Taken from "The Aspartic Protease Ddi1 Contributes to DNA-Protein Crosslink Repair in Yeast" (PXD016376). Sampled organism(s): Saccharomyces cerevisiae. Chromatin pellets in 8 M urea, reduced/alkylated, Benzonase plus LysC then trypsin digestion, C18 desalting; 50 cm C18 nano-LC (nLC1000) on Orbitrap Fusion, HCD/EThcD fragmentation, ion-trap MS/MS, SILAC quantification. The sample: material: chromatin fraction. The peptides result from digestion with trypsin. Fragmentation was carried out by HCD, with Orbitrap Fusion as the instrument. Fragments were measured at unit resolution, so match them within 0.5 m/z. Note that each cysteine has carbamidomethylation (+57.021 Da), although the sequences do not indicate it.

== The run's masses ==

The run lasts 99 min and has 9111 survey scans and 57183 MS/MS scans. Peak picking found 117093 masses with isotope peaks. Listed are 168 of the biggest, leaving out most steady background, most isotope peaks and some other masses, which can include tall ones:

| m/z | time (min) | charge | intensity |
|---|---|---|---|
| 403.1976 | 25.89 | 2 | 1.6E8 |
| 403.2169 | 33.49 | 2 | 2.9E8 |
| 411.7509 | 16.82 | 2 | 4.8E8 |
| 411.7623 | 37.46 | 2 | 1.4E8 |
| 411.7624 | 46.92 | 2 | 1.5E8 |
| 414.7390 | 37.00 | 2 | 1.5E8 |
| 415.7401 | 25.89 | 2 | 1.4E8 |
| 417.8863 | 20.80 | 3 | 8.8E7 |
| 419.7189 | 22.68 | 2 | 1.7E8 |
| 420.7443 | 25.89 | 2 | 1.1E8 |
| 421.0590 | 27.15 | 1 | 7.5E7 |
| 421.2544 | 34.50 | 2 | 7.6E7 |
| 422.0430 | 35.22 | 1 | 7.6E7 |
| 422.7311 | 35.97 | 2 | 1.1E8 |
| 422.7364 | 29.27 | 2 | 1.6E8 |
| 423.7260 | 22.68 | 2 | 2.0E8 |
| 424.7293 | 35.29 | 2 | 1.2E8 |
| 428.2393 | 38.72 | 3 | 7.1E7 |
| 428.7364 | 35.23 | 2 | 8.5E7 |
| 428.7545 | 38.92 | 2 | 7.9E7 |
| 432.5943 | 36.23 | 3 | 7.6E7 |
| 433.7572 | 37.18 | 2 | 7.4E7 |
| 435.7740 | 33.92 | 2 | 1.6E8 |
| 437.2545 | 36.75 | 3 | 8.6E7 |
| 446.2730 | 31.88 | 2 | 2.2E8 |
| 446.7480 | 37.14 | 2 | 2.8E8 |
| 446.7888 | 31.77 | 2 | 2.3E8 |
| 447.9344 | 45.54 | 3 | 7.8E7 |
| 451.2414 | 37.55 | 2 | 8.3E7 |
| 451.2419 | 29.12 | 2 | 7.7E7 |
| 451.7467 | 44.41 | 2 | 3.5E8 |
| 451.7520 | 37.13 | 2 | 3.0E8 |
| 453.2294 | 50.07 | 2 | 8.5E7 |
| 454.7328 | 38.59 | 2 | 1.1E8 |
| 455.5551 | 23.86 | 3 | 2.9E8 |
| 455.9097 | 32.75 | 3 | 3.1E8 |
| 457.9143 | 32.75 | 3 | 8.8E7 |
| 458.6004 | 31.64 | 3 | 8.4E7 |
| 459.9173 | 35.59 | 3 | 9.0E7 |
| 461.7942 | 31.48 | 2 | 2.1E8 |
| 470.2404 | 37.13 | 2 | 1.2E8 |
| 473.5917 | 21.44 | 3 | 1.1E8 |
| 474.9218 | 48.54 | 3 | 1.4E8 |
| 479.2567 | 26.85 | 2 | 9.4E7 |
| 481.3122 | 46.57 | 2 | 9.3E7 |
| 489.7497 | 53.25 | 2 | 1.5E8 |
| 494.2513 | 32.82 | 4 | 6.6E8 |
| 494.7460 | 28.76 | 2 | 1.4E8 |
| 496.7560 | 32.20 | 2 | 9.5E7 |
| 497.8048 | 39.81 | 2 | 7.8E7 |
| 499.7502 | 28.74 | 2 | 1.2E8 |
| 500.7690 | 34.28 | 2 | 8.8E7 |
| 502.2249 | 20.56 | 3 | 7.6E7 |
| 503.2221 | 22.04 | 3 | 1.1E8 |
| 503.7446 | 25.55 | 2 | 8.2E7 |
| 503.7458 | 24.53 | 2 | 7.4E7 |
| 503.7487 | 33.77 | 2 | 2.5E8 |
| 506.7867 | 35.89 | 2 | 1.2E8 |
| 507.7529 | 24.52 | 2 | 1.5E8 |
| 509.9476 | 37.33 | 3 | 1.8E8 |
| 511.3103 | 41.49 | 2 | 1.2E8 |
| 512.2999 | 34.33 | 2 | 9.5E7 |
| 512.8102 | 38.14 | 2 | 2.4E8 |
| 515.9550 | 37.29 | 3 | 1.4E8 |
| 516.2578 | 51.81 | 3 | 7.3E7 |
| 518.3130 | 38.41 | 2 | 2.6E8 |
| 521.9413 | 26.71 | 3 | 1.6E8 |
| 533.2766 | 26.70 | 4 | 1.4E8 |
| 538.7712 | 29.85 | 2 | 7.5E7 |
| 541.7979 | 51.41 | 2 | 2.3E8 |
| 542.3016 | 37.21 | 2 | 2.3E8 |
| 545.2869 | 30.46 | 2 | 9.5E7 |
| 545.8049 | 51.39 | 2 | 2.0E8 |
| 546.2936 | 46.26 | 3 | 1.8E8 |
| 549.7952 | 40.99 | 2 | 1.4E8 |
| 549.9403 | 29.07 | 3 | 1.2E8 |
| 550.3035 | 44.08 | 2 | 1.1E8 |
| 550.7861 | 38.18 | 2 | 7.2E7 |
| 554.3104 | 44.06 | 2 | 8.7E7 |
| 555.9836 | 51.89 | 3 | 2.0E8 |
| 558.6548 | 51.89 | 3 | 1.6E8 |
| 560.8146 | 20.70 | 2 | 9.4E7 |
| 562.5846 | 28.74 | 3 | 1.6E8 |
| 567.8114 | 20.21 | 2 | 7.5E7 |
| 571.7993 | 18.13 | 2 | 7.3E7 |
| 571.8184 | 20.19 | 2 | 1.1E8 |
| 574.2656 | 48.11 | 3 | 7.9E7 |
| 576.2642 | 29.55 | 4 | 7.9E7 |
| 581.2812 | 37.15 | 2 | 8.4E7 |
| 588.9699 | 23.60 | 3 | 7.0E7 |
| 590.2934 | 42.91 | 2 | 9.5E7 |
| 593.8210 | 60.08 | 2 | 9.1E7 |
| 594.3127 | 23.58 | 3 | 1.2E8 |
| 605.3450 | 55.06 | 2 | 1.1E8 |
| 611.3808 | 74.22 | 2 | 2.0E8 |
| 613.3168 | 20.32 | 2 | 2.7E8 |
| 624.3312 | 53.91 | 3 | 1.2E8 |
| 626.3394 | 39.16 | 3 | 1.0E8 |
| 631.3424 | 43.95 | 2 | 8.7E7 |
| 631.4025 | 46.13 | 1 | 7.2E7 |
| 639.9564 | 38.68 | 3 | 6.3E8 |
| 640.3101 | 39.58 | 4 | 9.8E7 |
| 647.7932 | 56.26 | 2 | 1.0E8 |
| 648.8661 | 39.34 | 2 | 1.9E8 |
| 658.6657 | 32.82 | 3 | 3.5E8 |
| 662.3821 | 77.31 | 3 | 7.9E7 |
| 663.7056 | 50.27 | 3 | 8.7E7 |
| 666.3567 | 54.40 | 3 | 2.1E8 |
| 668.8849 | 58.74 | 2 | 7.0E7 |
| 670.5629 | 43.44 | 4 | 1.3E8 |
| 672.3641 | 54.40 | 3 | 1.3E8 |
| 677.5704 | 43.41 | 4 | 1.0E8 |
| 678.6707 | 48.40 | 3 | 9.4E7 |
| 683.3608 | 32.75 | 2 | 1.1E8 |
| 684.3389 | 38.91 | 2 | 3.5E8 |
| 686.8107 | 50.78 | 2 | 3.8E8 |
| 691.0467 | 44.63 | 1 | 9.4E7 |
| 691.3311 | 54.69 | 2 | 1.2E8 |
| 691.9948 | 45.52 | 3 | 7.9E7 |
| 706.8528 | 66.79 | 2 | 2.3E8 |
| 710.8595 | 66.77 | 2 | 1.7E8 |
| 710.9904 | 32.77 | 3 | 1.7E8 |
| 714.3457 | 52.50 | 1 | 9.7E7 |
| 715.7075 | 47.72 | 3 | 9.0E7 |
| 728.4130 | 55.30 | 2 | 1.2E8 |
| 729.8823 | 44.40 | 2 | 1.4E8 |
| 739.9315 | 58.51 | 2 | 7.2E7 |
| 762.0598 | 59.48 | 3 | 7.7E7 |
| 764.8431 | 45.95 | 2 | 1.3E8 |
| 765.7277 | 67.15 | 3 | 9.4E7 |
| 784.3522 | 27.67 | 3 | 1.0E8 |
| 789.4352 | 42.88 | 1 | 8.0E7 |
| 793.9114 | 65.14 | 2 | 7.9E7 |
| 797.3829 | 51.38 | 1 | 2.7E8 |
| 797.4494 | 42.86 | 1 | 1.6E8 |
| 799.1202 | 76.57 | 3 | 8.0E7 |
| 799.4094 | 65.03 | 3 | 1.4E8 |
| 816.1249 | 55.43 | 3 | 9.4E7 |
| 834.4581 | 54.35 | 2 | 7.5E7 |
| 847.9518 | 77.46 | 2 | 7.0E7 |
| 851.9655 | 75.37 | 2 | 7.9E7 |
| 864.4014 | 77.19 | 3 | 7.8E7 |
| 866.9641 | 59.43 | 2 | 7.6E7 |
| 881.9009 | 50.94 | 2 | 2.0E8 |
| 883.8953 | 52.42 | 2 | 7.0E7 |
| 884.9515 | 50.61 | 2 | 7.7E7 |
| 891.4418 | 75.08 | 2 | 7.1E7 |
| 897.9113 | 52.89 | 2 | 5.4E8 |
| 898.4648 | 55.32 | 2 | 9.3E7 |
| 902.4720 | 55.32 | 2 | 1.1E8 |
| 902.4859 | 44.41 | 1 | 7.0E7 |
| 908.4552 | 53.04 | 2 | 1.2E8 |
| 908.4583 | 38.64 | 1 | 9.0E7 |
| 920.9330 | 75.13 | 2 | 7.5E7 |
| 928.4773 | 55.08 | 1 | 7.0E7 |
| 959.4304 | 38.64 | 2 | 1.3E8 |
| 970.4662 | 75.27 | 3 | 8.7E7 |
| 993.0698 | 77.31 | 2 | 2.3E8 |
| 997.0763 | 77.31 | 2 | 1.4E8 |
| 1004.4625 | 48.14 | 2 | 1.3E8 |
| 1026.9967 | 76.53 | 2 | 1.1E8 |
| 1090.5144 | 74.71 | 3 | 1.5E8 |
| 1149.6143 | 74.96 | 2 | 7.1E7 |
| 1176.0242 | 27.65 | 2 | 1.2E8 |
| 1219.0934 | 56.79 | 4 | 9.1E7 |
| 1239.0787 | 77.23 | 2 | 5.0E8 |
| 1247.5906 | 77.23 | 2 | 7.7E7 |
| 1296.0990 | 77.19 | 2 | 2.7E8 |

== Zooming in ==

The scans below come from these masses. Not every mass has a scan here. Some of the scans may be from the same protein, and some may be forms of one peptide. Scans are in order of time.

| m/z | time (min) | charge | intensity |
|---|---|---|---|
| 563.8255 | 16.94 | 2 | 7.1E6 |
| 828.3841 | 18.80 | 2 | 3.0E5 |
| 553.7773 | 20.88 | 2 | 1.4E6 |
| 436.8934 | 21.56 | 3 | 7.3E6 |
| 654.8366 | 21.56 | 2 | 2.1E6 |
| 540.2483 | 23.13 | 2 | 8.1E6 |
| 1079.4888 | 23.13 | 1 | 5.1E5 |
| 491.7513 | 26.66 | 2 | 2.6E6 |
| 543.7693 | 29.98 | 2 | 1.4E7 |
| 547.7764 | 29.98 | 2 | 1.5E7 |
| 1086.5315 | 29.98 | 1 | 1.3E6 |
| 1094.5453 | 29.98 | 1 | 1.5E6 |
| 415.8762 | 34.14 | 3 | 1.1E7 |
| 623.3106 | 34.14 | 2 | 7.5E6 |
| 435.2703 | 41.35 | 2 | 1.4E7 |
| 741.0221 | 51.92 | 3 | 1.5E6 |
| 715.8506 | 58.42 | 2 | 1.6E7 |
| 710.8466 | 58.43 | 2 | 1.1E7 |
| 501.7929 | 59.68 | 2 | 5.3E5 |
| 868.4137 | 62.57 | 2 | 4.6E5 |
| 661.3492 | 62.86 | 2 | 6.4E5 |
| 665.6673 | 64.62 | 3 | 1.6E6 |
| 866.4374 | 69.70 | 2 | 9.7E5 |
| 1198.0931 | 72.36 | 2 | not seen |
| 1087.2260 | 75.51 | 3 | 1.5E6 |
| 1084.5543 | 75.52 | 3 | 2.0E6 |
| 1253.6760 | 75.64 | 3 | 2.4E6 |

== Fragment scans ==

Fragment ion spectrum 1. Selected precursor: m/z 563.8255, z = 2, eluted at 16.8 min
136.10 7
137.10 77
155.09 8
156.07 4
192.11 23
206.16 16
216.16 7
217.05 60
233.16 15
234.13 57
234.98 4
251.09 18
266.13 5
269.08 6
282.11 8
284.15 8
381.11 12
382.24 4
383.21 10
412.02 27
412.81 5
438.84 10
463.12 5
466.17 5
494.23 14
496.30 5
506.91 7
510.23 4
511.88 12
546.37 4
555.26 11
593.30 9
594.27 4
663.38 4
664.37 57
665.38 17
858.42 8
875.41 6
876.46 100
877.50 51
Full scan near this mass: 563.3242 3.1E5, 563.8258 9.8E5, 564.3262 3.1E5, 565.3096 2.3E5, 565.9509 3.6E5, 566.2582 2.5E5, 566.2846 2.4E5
Interpreted peaks:
876.46	y8
137.10	y1-H2O
234.13	b2-NH3
664.37	y6
877.50	y8 M+1
251.09	b2
665.38	y6 M+1
233.16	b2-H2O
383.21	y3
438.84	y8^2
284.15	y2
155.09	y1
858.42	y8-H2O
506.91	y9^2
266.13	y2-H2O
496.30	y4
463.12	b4
Proposed peptide: NK[+8.0142]PDPAIVEK[+8.0142]
P(correct): 99%

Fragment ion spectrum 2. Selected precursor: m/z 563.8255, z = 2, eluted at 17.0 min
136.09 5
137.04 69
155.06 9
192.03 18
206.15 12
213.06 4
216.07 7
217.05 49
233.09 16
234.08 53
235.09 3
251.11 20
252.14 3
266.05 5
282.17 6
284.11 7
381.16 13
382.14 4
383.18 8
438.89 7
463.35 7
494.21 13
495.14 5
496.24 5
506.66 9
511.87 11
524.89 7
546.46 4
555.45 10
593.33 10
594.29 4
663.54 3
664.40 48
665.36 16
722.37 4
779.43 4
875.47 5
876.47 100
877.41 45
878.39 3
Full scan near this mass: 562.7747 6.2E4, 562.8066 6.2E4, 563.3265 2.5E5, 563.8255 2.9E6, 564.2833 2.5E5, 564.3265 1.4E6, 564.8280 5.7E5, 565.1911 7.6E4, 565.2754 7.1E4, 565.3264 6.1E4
Same precursor as scan 1 and at about the same time. Shared peaks include scan 1's y1, y2, y3, y4, y6, y8, y8^2 and y9^2.
Interpreted peaks:
876.47	y8
137.04	y1-H2O
234.08	b2-NH3
664.40	y6
877.41	y8 M+1
251.11	b2
665.36	y6 M+1
233.09	b2-H2O
381.16	y7-H2O^2
506.66	y9^2
155.06	y1
383.18	y3
438.89	y8^2
284.11	y2
266.05	y2-H2O
496.24	y4
779.43	y7
Proposed peptide: NK[+8.0142]PDPAIVEK[+8.0142]
P(correct): 99%

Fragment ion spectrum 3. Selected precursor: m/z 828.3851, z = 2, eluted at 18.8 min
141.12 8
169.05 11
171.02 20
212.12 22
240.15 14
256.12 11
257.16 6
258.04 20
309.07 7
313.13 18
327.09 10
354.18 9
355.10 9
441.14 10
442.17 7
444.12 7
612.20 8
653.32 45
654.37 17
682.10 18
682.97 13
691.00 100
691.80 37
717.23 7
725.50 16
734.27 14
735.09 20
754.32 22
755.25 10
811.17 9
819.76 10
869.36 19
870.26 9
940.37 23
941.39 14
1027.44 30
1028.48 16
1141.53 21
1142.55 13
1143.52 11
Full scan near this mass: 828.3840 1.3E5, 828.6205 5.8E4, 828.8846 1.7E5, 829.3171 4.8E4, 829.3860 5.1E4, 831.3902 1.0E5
Interpreted peaks:
691.00	y14^2
653.32	y6
1027.44	y10
940.37	y9
212.12	y2
754.32	y7
1141.53	y11
258.04	b3-H2O
171.02	b2-H2O
869.36	y8
313.13	y3
654.37	y6 M+1
1028.48	y10 M+1
725.50	y15-H2O^2
941.39	y9 M+1
734.27	y15^2
1142.55	y11 M+1
755.25	y7 M+1
870.26	y8 M+1
612.20	b7-NH3
442.17	y4
444.12	b5
Proposed peptide: STSPAANSADTPNETGK[+8.0142]
P(correct): 99%

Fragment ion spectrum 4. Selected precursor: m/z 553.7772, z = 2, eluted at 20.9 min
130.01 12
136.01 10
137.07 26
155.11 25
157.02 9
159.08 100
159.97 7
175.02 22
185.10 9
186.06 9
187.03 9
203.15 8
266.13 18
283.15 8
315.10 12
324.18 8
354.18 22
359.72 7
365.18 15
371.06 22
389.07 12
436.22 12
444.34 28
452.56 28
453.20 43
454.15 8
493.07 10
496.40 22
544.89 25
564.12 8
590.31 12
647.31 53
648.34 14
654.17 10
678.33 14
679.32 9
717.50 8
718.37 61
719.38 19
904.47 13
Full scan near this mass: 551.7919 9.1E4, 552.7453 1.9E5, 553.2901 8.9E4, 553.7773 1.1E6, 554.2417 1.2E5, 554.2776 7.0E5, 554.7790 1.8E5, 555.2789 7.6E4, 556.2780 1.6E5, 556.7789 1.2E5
Interpreted peaks:
159.08	immonium W
718.37	y7
647.31	y6
453.20	y4
137.07	y1-H2O
155.11	y1
544.89	precursor-H2O^2
496.40	y9^2
371.06	b3-H2O
354.18	y3
175.02	a2
719.38	y7 M+1
266.13	y2-NH3
648.34	y6 M+1
904.47	y8
436.22	y4-NH3
389.07	b3
590.31	y5
654.17	b6
185.10	b2-H2O
203.15	b2
283.15	y2
454.15	y4 M+1
324.18	y6^2
359.72	y7^2
Proposed peptide: DSWAGHVAQK[+8.0142]
P(correct): 99%

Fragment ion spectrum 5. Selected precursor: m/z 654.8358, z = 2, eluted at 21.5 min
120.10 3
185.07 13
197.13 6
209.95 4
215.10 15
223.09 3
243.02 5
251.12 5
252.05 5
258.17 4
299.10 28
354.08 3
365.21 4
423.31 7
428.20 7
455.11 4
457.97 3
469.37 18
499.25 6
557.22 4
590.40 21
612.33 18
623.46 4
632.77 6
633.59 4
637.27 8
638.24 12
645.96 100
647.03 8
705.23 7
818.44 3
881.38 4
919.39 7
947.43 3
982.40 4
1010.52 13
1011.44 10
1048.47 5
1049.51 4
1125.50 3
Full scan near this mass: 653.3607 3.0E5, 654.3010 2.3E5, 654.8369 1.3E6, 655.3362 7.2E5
Interpreted peaks:
645.96	precursor-H2O^2
299.10	y2
590.40	y9^2
469.37	y7^2
215.10	a2
1010.52	b8
185.07	y1
1011.44	b8 M+1
428.20	y3
705.23	y5-H2O
919.39	y7-H2O
243.02	b2
1048.47	y8-H2O
557.22	y4
455.11	b4-H2O
881.38	b7
982.40	a8
818.44	y6-H2O
354.08	b3-H2O
Proposed peptide: ELETLR[+10.0083]EENR[+10.0083]
P(correct): 99%

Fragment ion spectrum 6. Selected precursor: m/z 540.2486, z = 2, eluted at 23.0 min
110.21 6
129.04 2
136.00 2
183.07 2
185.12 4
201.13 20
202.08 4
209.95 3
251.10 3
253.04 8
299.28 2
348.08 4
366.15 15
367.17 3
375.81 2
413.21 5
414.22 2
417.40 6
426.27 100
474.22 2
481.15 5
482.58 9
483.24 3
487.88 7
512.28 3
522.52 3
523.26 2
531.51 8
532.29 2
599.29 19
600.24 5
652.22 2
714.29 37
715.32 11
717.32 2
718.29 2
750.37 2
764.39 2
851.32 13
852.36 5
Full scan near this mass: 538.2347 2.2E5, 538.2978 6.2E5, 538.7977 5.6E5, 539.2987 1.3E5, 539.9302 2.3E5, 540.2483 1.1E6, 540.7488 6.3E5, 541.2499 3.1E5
Interpreted peaks:
426.27	y6^2
714.29	y5
201.13	a2
599.29	y4
366.15	b3
851.32	y6
715.32	y5 M+1
482.58	y7^2
531.51	precursor-H2O^2
600.24	y4 M+1
852.36	y6 M+1
481.15	b4
413.21	y3
348.08	b3-H2O
185.12	y1
367.17	b3 M+1
764.39	b6-NH3
414.22	y3 M+1
Proposed peptide: DIHDWNNR[+10.0083]
P(correct): 99%

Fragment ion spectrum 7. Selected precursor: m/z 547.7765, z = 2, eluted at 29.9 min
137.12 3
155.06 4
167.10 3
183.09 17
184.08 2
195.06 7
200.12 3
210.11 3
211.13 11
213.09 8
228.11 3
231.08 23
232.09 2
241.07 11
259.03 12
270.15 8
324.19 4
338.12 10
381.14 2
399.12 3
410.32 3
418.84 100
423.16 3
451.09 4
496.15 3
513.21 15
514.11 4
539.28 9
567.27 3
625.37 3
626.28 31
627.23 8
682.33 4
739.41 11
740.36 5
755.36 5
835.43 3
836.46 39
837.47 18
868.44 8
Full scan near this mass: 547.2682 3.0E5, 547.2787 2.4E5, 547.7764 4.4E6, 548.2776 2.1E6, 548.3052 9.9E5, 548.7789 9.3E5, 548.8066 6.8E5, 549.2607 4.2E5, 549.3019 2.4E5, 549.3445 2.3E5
Interpreted peaks:
418.84	y7^2
836.46	y7
626.28	y5
231.08	a2
837.47	y7 M+1
513.21	y4
259.03	b2
241.07	b2-H2O
739.41	y6
338.12	b3-H2O
270.15	y2
627.23	y5 M+1
740.36	y6 M+1
514.11	y4 M+1
155.06	y1
137.12	y1-H2O
399.12	y3
496.15	y4-NH3
381.14	y3-H2O
Proposed peptide: EEPLLNEDK[+8.0142]
P(correct): 99%

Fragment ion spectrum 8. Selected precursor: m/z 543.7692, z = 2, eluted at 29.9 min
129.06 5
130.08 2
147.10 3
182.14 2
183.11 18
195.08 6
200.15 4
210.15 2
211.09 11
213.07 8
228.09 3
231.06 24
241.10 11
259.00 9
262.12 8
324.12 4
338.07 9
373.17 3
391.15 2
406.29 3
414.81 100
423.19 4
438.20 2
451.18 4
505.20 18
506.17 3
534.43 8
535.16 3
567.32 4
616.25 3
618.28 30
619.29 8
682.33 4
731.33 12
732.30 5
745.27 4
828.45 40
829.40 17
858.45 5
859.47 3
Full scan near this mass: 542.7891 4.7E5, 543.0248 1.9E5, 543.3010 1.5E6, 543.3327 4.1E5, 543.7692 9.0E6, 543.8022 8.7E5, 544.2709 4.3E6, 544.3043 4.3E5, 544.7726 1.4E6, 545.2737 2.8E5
Compared with scan 7, the neutral mass is about 8.01 Da lighter. Shared peaks include that scan's b2. Shifted by that mass: that scan's y1 to 147.10, y2 to 262.12, y3 to 391.15, y4 to 505.20, y5 to 618.28.
Interpreted peaks:
414.81	y7^2
828.45	y7
618.28	y5
231.06	a2
505.20	y4
829.40	y7 M+1
731.33	y6
241.10	b2-H2O
259.00	b2
338.07	b3-H2O
262.12	y2
619.29	y5 M+1
129.06	y1-H2O
732.30	y6 M+1
451.18	b4-H2O
373.17	y3-H2O
506.17	y4 M+1
147.10	y1
391.15	y3
Proposed peptide: EEPLLNEDK
P(correct): 99%

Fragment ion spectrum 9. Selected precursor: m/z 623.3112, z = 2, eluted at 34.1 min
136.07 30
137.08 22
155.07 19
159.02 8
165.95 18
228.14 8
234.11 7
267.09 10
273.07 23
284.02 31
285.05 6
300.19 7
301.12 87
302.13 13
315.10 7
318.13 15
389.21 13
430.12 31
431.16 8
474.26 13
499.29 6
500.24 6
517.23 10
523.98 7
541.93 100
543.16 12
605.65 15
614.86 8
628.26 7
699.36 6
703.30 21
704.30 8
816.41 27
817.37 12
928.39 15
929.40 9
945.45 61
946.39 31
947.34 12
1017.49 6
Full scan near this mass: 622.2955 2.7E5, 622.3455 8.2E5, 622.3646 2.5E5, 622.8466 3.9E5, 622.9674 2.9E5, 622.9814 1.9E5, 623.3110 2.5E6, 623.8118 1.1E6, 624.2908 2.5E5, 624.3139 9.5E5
Interpreted peaks:
541.93	y8^2
301.12	b2
945.45	y7
946.39	y7 M+1
430.12	b3
816.41	y6
273.07	a2
703.30	y5
155.07	y1
928.39	b7
318.13	y2
389.21	y3
817.37	y6 M+1
517.23	y4
929.40	b7 M+1
431.16	b3 M+1
159.02	immonium W
704.30	y5 M+1
300.19	y2-H2O
499.29	y4-H2O
Proposed peptide: YHEIWQAYK[+8.0142]
P(correct): 99%

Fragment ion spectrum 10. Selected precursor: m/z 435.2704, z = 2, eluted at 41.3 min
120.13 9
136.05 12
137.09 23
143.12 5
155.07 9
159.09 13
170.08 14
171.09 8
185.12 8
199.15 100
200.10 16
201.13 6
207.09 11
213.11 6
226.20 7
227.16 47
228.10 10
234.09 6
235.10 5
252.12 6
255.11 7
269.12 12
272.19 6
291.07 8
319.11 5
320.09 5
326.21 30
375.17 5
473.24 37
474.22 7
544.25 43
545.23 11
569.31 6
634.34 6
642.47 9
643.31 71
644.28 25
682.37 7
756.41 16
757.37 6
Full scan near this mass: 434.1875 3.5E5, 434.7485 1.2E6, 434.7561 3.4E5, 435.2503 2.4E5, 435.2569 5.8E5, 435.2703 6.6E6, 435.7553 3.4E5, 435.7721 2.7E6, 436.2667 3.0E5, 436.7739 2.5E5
Interpreted peaks:
199.15	a2
643.31	y6
227.16	b2
544.25	y5
473.24	y4
326.21	b3 or y3
644.28	y6 M+1
137.09	y1-H2O
756.41	y7
269.12	y2
545.23	y5 M+1
155.07	y1
120.13	immonium F
474.22	y4 M+1
757.37	y7 M+1
252.12	y2-NH3
Proposed peptide: LLVAFGNK[+8.0142]
P(correct): 99%

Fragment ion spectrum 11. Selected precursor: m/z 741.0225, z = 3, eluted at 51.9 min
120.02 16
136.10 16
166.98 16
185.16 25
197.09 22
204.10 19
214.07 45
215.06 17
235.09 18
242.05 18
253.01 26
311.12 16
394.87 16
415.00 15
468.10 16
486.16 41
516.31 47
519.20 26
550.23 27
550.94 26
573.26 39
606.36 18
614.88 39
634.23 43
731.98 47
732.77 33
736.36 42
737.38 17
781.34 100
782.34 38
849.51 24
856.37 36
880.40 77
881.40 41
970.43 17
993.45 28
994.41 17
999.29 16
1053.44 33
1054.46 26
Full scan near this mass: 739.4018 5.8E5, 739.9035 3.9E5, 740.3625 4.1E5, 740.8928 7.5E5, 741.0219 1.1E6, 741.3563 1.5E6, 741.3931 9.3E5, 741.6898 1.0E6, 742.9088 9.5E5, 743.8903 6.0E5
Interpreted peaks:
781.34	y6
880.40	y7
634.23	y5
486.16	b4
881.40	y7 M+1
614.88	b10^2
573.26	b5
782.34	y6 M+1
856.37	b7
993.45	y8
550.23	b9^2
519.20	y4
994.41	y8 M+1
970.43	b8
120.02	immonium F
Proposed peptide: RSIESPWNEEIVFDNETR
P(correct): 99%

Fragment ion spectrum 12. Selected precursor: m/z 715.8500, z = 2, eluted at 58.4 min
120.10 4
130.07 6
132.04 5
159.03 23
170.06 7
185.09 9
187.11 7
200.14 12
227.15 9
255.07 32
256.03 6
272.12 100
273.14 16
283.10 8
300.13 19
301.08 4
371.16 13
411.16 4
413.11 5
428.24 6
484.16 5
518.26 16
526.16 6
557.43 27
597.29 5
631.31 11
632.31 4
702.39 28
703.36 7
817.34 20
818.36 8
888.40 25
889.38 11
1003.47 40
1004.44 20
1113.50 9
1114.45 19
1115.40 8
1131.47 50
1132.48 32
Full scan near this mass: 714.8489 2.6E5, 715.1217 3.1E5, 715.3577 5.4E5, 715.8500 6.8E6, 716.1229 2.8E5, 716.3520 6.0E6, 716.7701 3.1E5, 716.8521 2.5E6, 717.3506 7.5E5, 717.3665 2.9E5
Interpreted peaks:
272.12	a2
1131.47	y10
1003.47	y9
1132.48	y10 M+1
702.39	y6
557.43	y10-H2O^2
888.40	y8
1004.44	y9 M+1
817.34	y7
1114.45	y10-NH3
300.13	b2
518.26	y4
371.16	y3
631.31	y5
889.38	y8 M+1
185.09	y1
1113.50	y10-H2O
818.36	y7 M+1
1115.40	y10-NH3 M+1
283.10	b2-NH3
703.36	y6 M+1
526.16	b4-NH3
428.24	b3
597.29	b5-NH3
120.10	immonium F
411.16	b3-NH3
632.31	y5 M+1
Proposed peptide: WIQDADALFGER[+10.0083]
P(correct): 99%

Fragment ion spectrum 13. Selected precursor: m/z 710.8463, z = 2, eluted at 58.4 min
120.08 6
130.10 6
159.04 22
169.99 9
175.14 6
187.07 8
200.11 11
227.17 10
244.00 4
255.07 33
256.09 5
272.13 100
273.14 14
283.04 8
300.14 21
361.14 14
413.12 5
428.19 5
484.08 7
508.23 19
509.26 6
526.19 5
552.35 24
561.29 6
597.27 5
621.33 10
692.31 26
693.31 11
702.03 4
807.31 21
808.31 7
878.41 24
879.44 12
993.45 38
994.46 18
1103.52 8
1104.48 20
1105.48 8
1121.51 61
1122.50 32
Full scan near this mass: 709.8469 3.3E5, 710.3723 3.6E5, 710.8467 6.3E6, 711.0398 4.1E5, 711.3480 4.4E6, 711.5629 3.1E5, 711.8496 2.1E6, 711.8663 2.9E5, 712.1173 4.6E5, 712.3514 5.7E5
Compared with scan 12, the neutral mass is about 10.01 Da lighter. Shared peaks include scan 12's b2 and b3. Moved by the same mass: that scan's y1 to 175.14, y3 to 361.14, y4 to 508.23, y5 to 621.33, y6 to 692.31.
Interpreted peaks:
272.13	a2
1121.51	y10
993.45	y9
1122.50	y10 M+1
692.31	y6
878.41	y8
552.35	y10-H2O^2
300.14	b2
807.31	y7
1104.48	y10-NH3
508.23	y4
994.46	y9 M+1
361.14	y3
879.44	y8 M+1
693.31	y6 M+1
621.33	y5
1105.48	y10-NH3 M+1
1103.52	y10-H2O
808.31	y7 M+1
509.26	y4 M+1
175.14	y1
561.29	y10^2
120.08	immonium F
526.19	b4-NH3
428.19	b3
597.27	b5-NH3
702.03	precursor-H2O^2
Proposed peptide: WIQDADALFGER
P(correct): 99%

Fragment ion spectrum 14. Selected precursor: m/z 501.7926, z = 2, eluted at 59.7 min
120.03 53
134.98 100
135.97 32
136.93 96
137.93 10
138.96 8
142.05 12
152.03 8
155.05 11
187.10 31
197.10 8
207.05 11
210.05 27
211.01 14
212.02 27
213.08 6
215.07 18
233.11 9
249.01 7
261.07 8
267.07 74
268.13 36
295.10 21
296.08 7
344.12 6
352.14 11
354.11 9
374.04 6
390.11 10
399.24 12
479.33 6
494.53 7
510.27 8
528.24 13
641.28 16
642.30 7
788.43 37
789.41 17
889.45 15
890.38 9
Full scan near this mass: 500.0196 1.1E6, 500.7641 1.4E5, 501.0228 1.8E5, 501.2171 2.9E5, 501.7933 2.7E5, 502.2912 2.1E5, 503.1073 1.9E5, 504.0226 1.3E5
Interpreted peaks:
120.03	immonium F
788.43	y6
187.10	a2
215.07	b2
789.41	y6 M+1
641.28	y5
889.45	y7
528.24	y4
399.24	y3
155.05	y1
890.38	y7 M+1
510.27	y4-H2O
197.10	b2-H2O
642.30	y5 M+1
344.12	b3-H2O
Proposed peptide: LTFIEMLK[+8.0142]
P(correct): 99%

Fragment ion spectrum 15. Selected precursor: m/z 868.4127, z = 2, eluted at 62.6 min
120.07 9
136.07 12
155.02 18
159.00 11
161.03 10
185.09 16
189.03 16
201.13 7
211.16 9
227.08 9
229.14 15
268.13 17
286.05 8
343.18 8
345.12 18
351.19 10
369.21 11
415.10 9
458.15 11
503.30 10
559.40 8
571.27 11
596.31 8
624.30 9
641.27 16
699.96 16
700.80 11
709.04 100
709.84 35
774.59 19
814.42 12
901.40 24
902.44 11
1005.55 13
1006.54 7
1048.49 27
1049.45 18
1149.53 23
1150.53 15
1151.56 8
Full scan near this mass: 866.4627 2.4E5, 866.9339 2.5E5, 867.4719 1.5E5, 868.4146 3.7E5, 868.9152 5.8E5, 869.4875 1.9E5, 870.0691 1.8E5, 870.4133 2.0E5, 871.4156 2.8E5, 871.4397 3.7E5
Interpreted peaks:
709.04	y12^2
1048.49	y8
901.40	y7
1149.53	y9
774.59	y13^2
345.12	y2
1049.45	y8 M+1
185.09	y1
699.96	y12-H2O^2
189.03	b2
1150.53	y9 M+1
814.42	y6
571.27	y4
902.44	y7 M+1
458.15	y3
161.03	a2
120.07	immonium F
559.40	a6
Proposed peptide: GMMPGLTFSNELICR[+10.0083]
P(correct): 99%

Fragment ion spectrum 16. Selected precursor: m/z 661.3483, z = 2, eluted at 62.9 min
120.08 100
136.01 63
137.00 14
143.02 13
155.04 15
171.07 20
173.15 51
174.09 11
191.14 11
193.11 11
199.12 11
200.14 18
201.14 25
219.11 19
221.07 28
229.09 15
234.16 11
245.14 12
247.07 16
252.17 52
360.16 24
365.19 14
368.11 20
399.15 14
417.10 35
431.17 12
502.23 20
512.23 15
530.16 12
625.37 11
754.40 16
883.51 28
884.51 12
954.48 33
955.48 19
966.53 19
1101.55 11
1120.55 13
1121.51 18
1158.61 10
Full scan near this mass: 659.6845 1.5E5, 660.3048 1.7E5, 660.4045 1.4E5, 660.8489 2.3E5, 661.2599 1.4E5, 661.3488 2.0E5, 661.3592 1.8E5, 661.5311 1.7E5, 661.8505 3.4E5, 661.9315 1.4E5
Interpreted peaks:
120.08	immonium F
252.17	y2
954.48	y8
221.07	b2
883.51	y7
368.11	b3
955.48	y8 M+1
754.40	y6
155.04	y1
512.23	y4
365.19	y3
884.51	y7 M+1
234.16	y2-H2O
625.37	y5
193.11	a2
1101.55	y9
1158.61	y10
Proposed peptide: YGFAEELFLPK[+8.0142]
P(correct): 99%

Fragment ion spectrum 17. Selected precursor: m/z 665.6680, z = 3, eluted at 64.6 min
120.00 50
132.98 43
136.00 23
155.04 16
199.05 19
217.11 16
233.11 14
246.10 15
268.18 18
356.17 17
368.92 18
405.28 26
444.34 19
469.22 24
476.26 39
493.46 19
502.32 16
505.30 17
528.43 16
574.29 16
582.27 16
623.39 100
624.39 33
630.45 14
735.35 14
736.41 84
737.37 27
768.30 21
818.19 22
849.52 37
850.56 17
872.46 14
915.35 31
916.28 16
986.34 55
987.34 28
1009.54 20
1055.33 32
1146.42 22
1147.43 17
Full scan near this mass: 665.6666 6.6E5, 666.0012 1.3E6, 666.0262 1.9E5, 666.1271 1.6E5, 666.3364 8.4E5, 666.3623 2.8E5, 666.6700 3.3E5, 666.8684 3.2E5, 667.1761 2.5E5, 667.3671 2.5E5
Interpreted peaks:
623.39	y5
736.41	y6
986.34	b9
120.00	immonium F
476.26	y4
849.52	y7
624.39	y5 M+1
915.35	b8
987.34	b9 M+1
737.37	y6 M+1
405.28	y3
1146.42	b10
768.30	b7
1009.54	y8
368.92	y6^2
268.18	y2
505.30	y8^2
850.56	y7 M+1
1147.43	b10 M+1
155.04	y1
916.28	b8 M+1
217.11	a2
630.45	b11^2
Proposed peptide: DEGLHTDFACLLFAHLK[+8.0142]
P(correct): 99%

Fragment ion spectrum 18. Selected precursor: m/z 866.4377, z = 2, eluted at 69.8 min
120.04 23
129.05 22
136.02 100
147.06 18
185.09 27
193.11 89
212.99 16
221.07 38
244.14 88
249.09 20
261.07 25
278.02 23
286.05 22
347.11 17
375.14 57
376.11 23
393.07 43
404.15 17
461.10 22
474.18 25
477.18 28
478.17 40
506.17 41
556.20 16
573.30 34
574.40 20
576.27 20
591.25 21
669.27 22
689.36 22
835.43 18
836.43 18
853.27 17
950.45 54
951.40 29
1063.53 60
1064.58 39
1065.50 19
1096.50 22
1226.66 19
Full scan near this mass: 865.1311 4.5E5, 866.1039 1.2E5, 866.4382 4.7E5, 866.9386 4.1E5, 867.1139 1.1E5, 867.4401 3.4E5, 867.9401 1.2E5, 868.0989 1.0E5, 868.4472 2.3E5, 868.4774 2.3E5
Interpreted peaks:
136.02	immonium Y
193.11	a2
244.14	y2
1063.53	y9
375.14	y3
950.45	y8
393.07	b4
506.17	b5
478.17	a5
1064.58	y9 M+1
221.07	b2
573.30	y5
951.40	y8 M+1
261.07	b3-NH3
474.18	y4
278.02	b3
129.05	y1-H2O
669.27	b6
1226.66	y10
147.06	y1
835.43	y7
556.20	y5-NH3
Proposed peptide: GYGDLYIDYVVVMPK
P(correct): 99%

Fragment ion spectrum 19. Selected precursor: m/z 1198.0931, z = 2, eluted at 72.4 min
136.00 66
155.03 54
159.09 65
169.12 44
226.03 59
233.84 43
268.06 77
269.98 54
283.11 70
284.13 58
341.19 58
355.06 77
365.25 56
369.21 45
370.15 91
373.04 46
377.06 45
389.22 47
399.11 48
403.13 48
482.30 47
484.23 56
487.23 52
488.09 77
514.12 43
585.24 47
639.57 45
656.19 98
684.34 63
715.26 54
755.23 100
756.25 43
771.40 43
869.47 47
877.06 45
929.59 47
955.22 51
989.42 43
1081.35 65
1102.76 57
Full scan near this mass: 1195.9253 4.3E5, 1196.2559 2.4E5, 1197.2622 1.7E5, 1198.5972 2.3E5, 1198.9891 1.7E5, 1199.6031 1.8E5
Interpreted peaks:
755.23	y7 or b8
656.19	b7
355.06	y3
488.09	b5
159.09	a2
1081.35	y10
684.34	y6
484.23	y4
155.03	y1
585.24	b6
373.04	b4
Proposed peptide: VSADDPAVMAEVEVVQATVEAEK[+8.0142]
P(correct): 99%

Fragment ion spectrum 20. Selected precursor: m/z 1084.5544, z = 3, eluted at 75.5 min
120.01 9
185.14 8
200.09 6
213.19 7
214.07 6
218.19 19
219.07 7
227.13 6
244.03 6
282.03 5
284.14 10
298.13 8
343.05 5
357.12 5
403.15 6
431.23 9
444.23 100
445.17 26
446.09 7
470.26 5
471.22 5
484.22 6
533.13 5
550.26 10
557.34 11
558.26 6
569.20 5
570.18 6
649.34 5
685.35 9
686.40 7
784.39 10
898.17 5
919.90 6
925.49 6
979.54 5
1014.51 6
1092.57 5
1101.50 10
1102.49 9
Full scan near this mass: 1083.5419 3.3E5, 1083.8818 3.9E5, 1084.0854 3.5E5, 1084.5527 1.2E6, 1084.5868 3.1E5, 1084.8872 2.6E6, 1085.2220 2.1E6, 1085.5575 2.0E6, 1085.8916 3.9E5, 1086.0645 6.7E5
Interpreted peaks:
444.23	y4
445.17	y4 M+1
218.19	y2
557.34	y5
1101.50	y10
784.39	y7
550.26	a5
284.14	b3
120.01	immonium F
431.23	b4
685.35	y6
185.14	a2
213.19	b2
200.09	y2-H2O
1014.51	y9
979.54	b10
1092.57	b11
649.34	b6
Proposed peptide: VLAFFAASDGIVNENLVENFSTEVQIPEAK
P(correct): 90%

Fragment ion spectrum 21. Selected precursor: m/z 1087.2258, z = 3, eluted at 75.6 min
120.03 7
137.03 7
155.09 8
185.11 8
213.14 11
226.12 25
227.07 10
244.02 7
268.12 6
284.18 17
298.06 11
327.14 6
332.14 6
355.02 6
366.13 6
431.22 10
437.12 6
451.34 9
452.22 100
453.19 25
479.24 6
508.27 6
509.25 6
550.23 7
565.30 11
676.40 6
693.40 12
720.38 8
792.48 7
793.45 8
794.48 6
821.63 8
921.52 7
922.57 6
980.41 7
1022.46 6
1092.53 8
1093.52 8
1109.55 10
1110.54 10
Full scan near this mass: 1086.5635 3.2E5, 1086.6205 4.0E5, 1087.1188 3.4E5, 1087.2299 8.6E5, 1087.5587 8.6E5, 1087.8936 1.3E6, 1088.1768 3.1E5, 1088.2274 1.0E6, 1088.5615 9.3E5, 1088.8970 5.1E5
Against scan 20, the neutral mass is about 8.01 Da heavier. The peaks in common include scan 20's b2, b3, b4 and b11. Shifted by that mass: scan 20's y2 to 226.12, y4 to 452.22, y5 to 565.30, y6 to 693.40, y7 to 792.48.
Interpreted peaks:
452.22	y4
226.12	y2
453.19	y4 M+1
284.18	b3
693.40	y6
565.30	y5
213.14	b2
1109.55	y10
431.22	b4
1092.53	b11
185.11	a2
720.38	b7
155.09	y1
792.48	y7
921.52	y8
120.03	immonium F
137.03	y1-H2O
676.40	y6-NH3
355.02	y3
1022.46	y9
Proposed peptide: VLAFFAASDGIVNENLVENFSTEVQIPEAK[+8.0142]
P(correct): 99%

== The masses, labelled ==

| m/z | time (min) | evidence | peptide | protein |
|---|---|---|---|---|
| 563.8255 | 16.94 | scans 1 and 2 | NK[+8.0142]PDPAIVEK[+8.0142] | RNR2 |
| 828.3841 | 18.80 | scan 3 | STSPAANSADTPNETGK[+8.0142] | ARP4 |
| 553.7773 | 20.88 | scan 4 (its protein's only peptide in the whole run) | DSWAGHVAQK[+8.0142] | APE4 (rests on one peptide) |
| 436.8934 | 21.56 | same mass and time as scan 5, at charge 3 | ELETLR[+10.0083]EENR[+10.0083] | RNR2 |
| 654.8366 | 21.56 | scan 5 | ELETLR[+10.0083]EENR[+10.0083] | RNR2 |
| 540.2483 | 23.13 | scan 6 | DIHDWNNR[+10.0083] | RNR2 |
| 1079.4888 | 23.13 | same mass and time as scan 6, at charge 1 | DIHDWNNR[+10.0083] | RNR2 |
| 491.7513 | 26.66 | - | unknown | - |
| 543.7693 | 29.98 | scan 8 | EEPLLNEDK | RNR2 |
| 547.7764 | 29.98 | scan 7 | EEPLLNEDK[+8.0142] | RNR2 |
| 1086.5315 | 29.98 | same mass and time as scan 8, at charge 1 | EEPLLNEDK | RNR2 |
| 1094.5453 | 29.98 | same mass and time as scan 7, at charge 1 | EEPLLNEDK[+8.0142] | RNR2 |
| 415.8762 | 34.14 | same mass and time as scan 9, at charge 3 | YHEIWQAYK[+8.0142] | RNR2 |
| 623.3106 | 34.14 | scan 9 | YHEIWQAYK[+8.0142] | RNR2 |
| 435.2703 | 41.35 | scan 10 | LLVAFGNK[+8.0142] | RNR2 |
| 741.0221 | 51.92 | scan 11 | RSIESPWNEEIVFDNETR | ARP4 |
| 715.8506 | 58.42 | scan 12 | WIQDADALFGER[+10.0083] | RNR2 |
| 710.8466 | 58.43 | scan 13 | WIQDADALFGER | RNR2 |
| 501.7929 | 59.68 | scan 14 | LTFIEMLK[+8.0142] | TAH18 |
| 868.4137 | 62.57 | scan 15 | GMMPGLTFSNELICR[+10.0083] | RNR2 |
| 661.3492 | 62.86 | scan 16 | YGFAEELFLPK[+8.0142] | ARP4 |
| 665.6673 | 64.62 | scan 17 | DEGLHTDFACLLFAHLK[+8.0142] | RNR2 |
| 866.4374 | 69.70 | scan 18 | GYGDLYIDYVVVMPK | SCJ1 |
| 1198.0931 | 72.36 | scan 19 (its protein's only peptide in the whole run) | VSADDPAVMAEVEVVQATVEAEK[+8.0142] | HXT4 (rests on one peptide) |
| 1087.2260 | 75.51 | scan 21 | VLAFFAASDGIVNENLVENFSTEVQIPEAK[+8.0142] | RNR2 |
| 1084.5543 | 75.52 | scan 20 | VLAFFAASDGIVNENLVENFSTEVQIPEAK | RNR2 |
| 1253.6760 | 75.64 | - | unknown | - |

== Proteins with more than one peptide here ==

- Scans 1, 2, 5, 6, 7, 8, 9, 10, 12, 13, 15, 17, 20 and 21: 10 peptides of Ribonucleoside-diphosphate reductase small chain 1 (RNR2, P09938). These scans cover residues 29-38, 75-83, 93-101, 118-125, 137-166, 220-231, 257-298 and 338-345 of its 399 residues.
- Scans 3, 11 and 16: 3 peptides of Actin-related protein 4 (ARP4, P80428). These scans cover residues 268-296 and 351-367 of its 489 residues.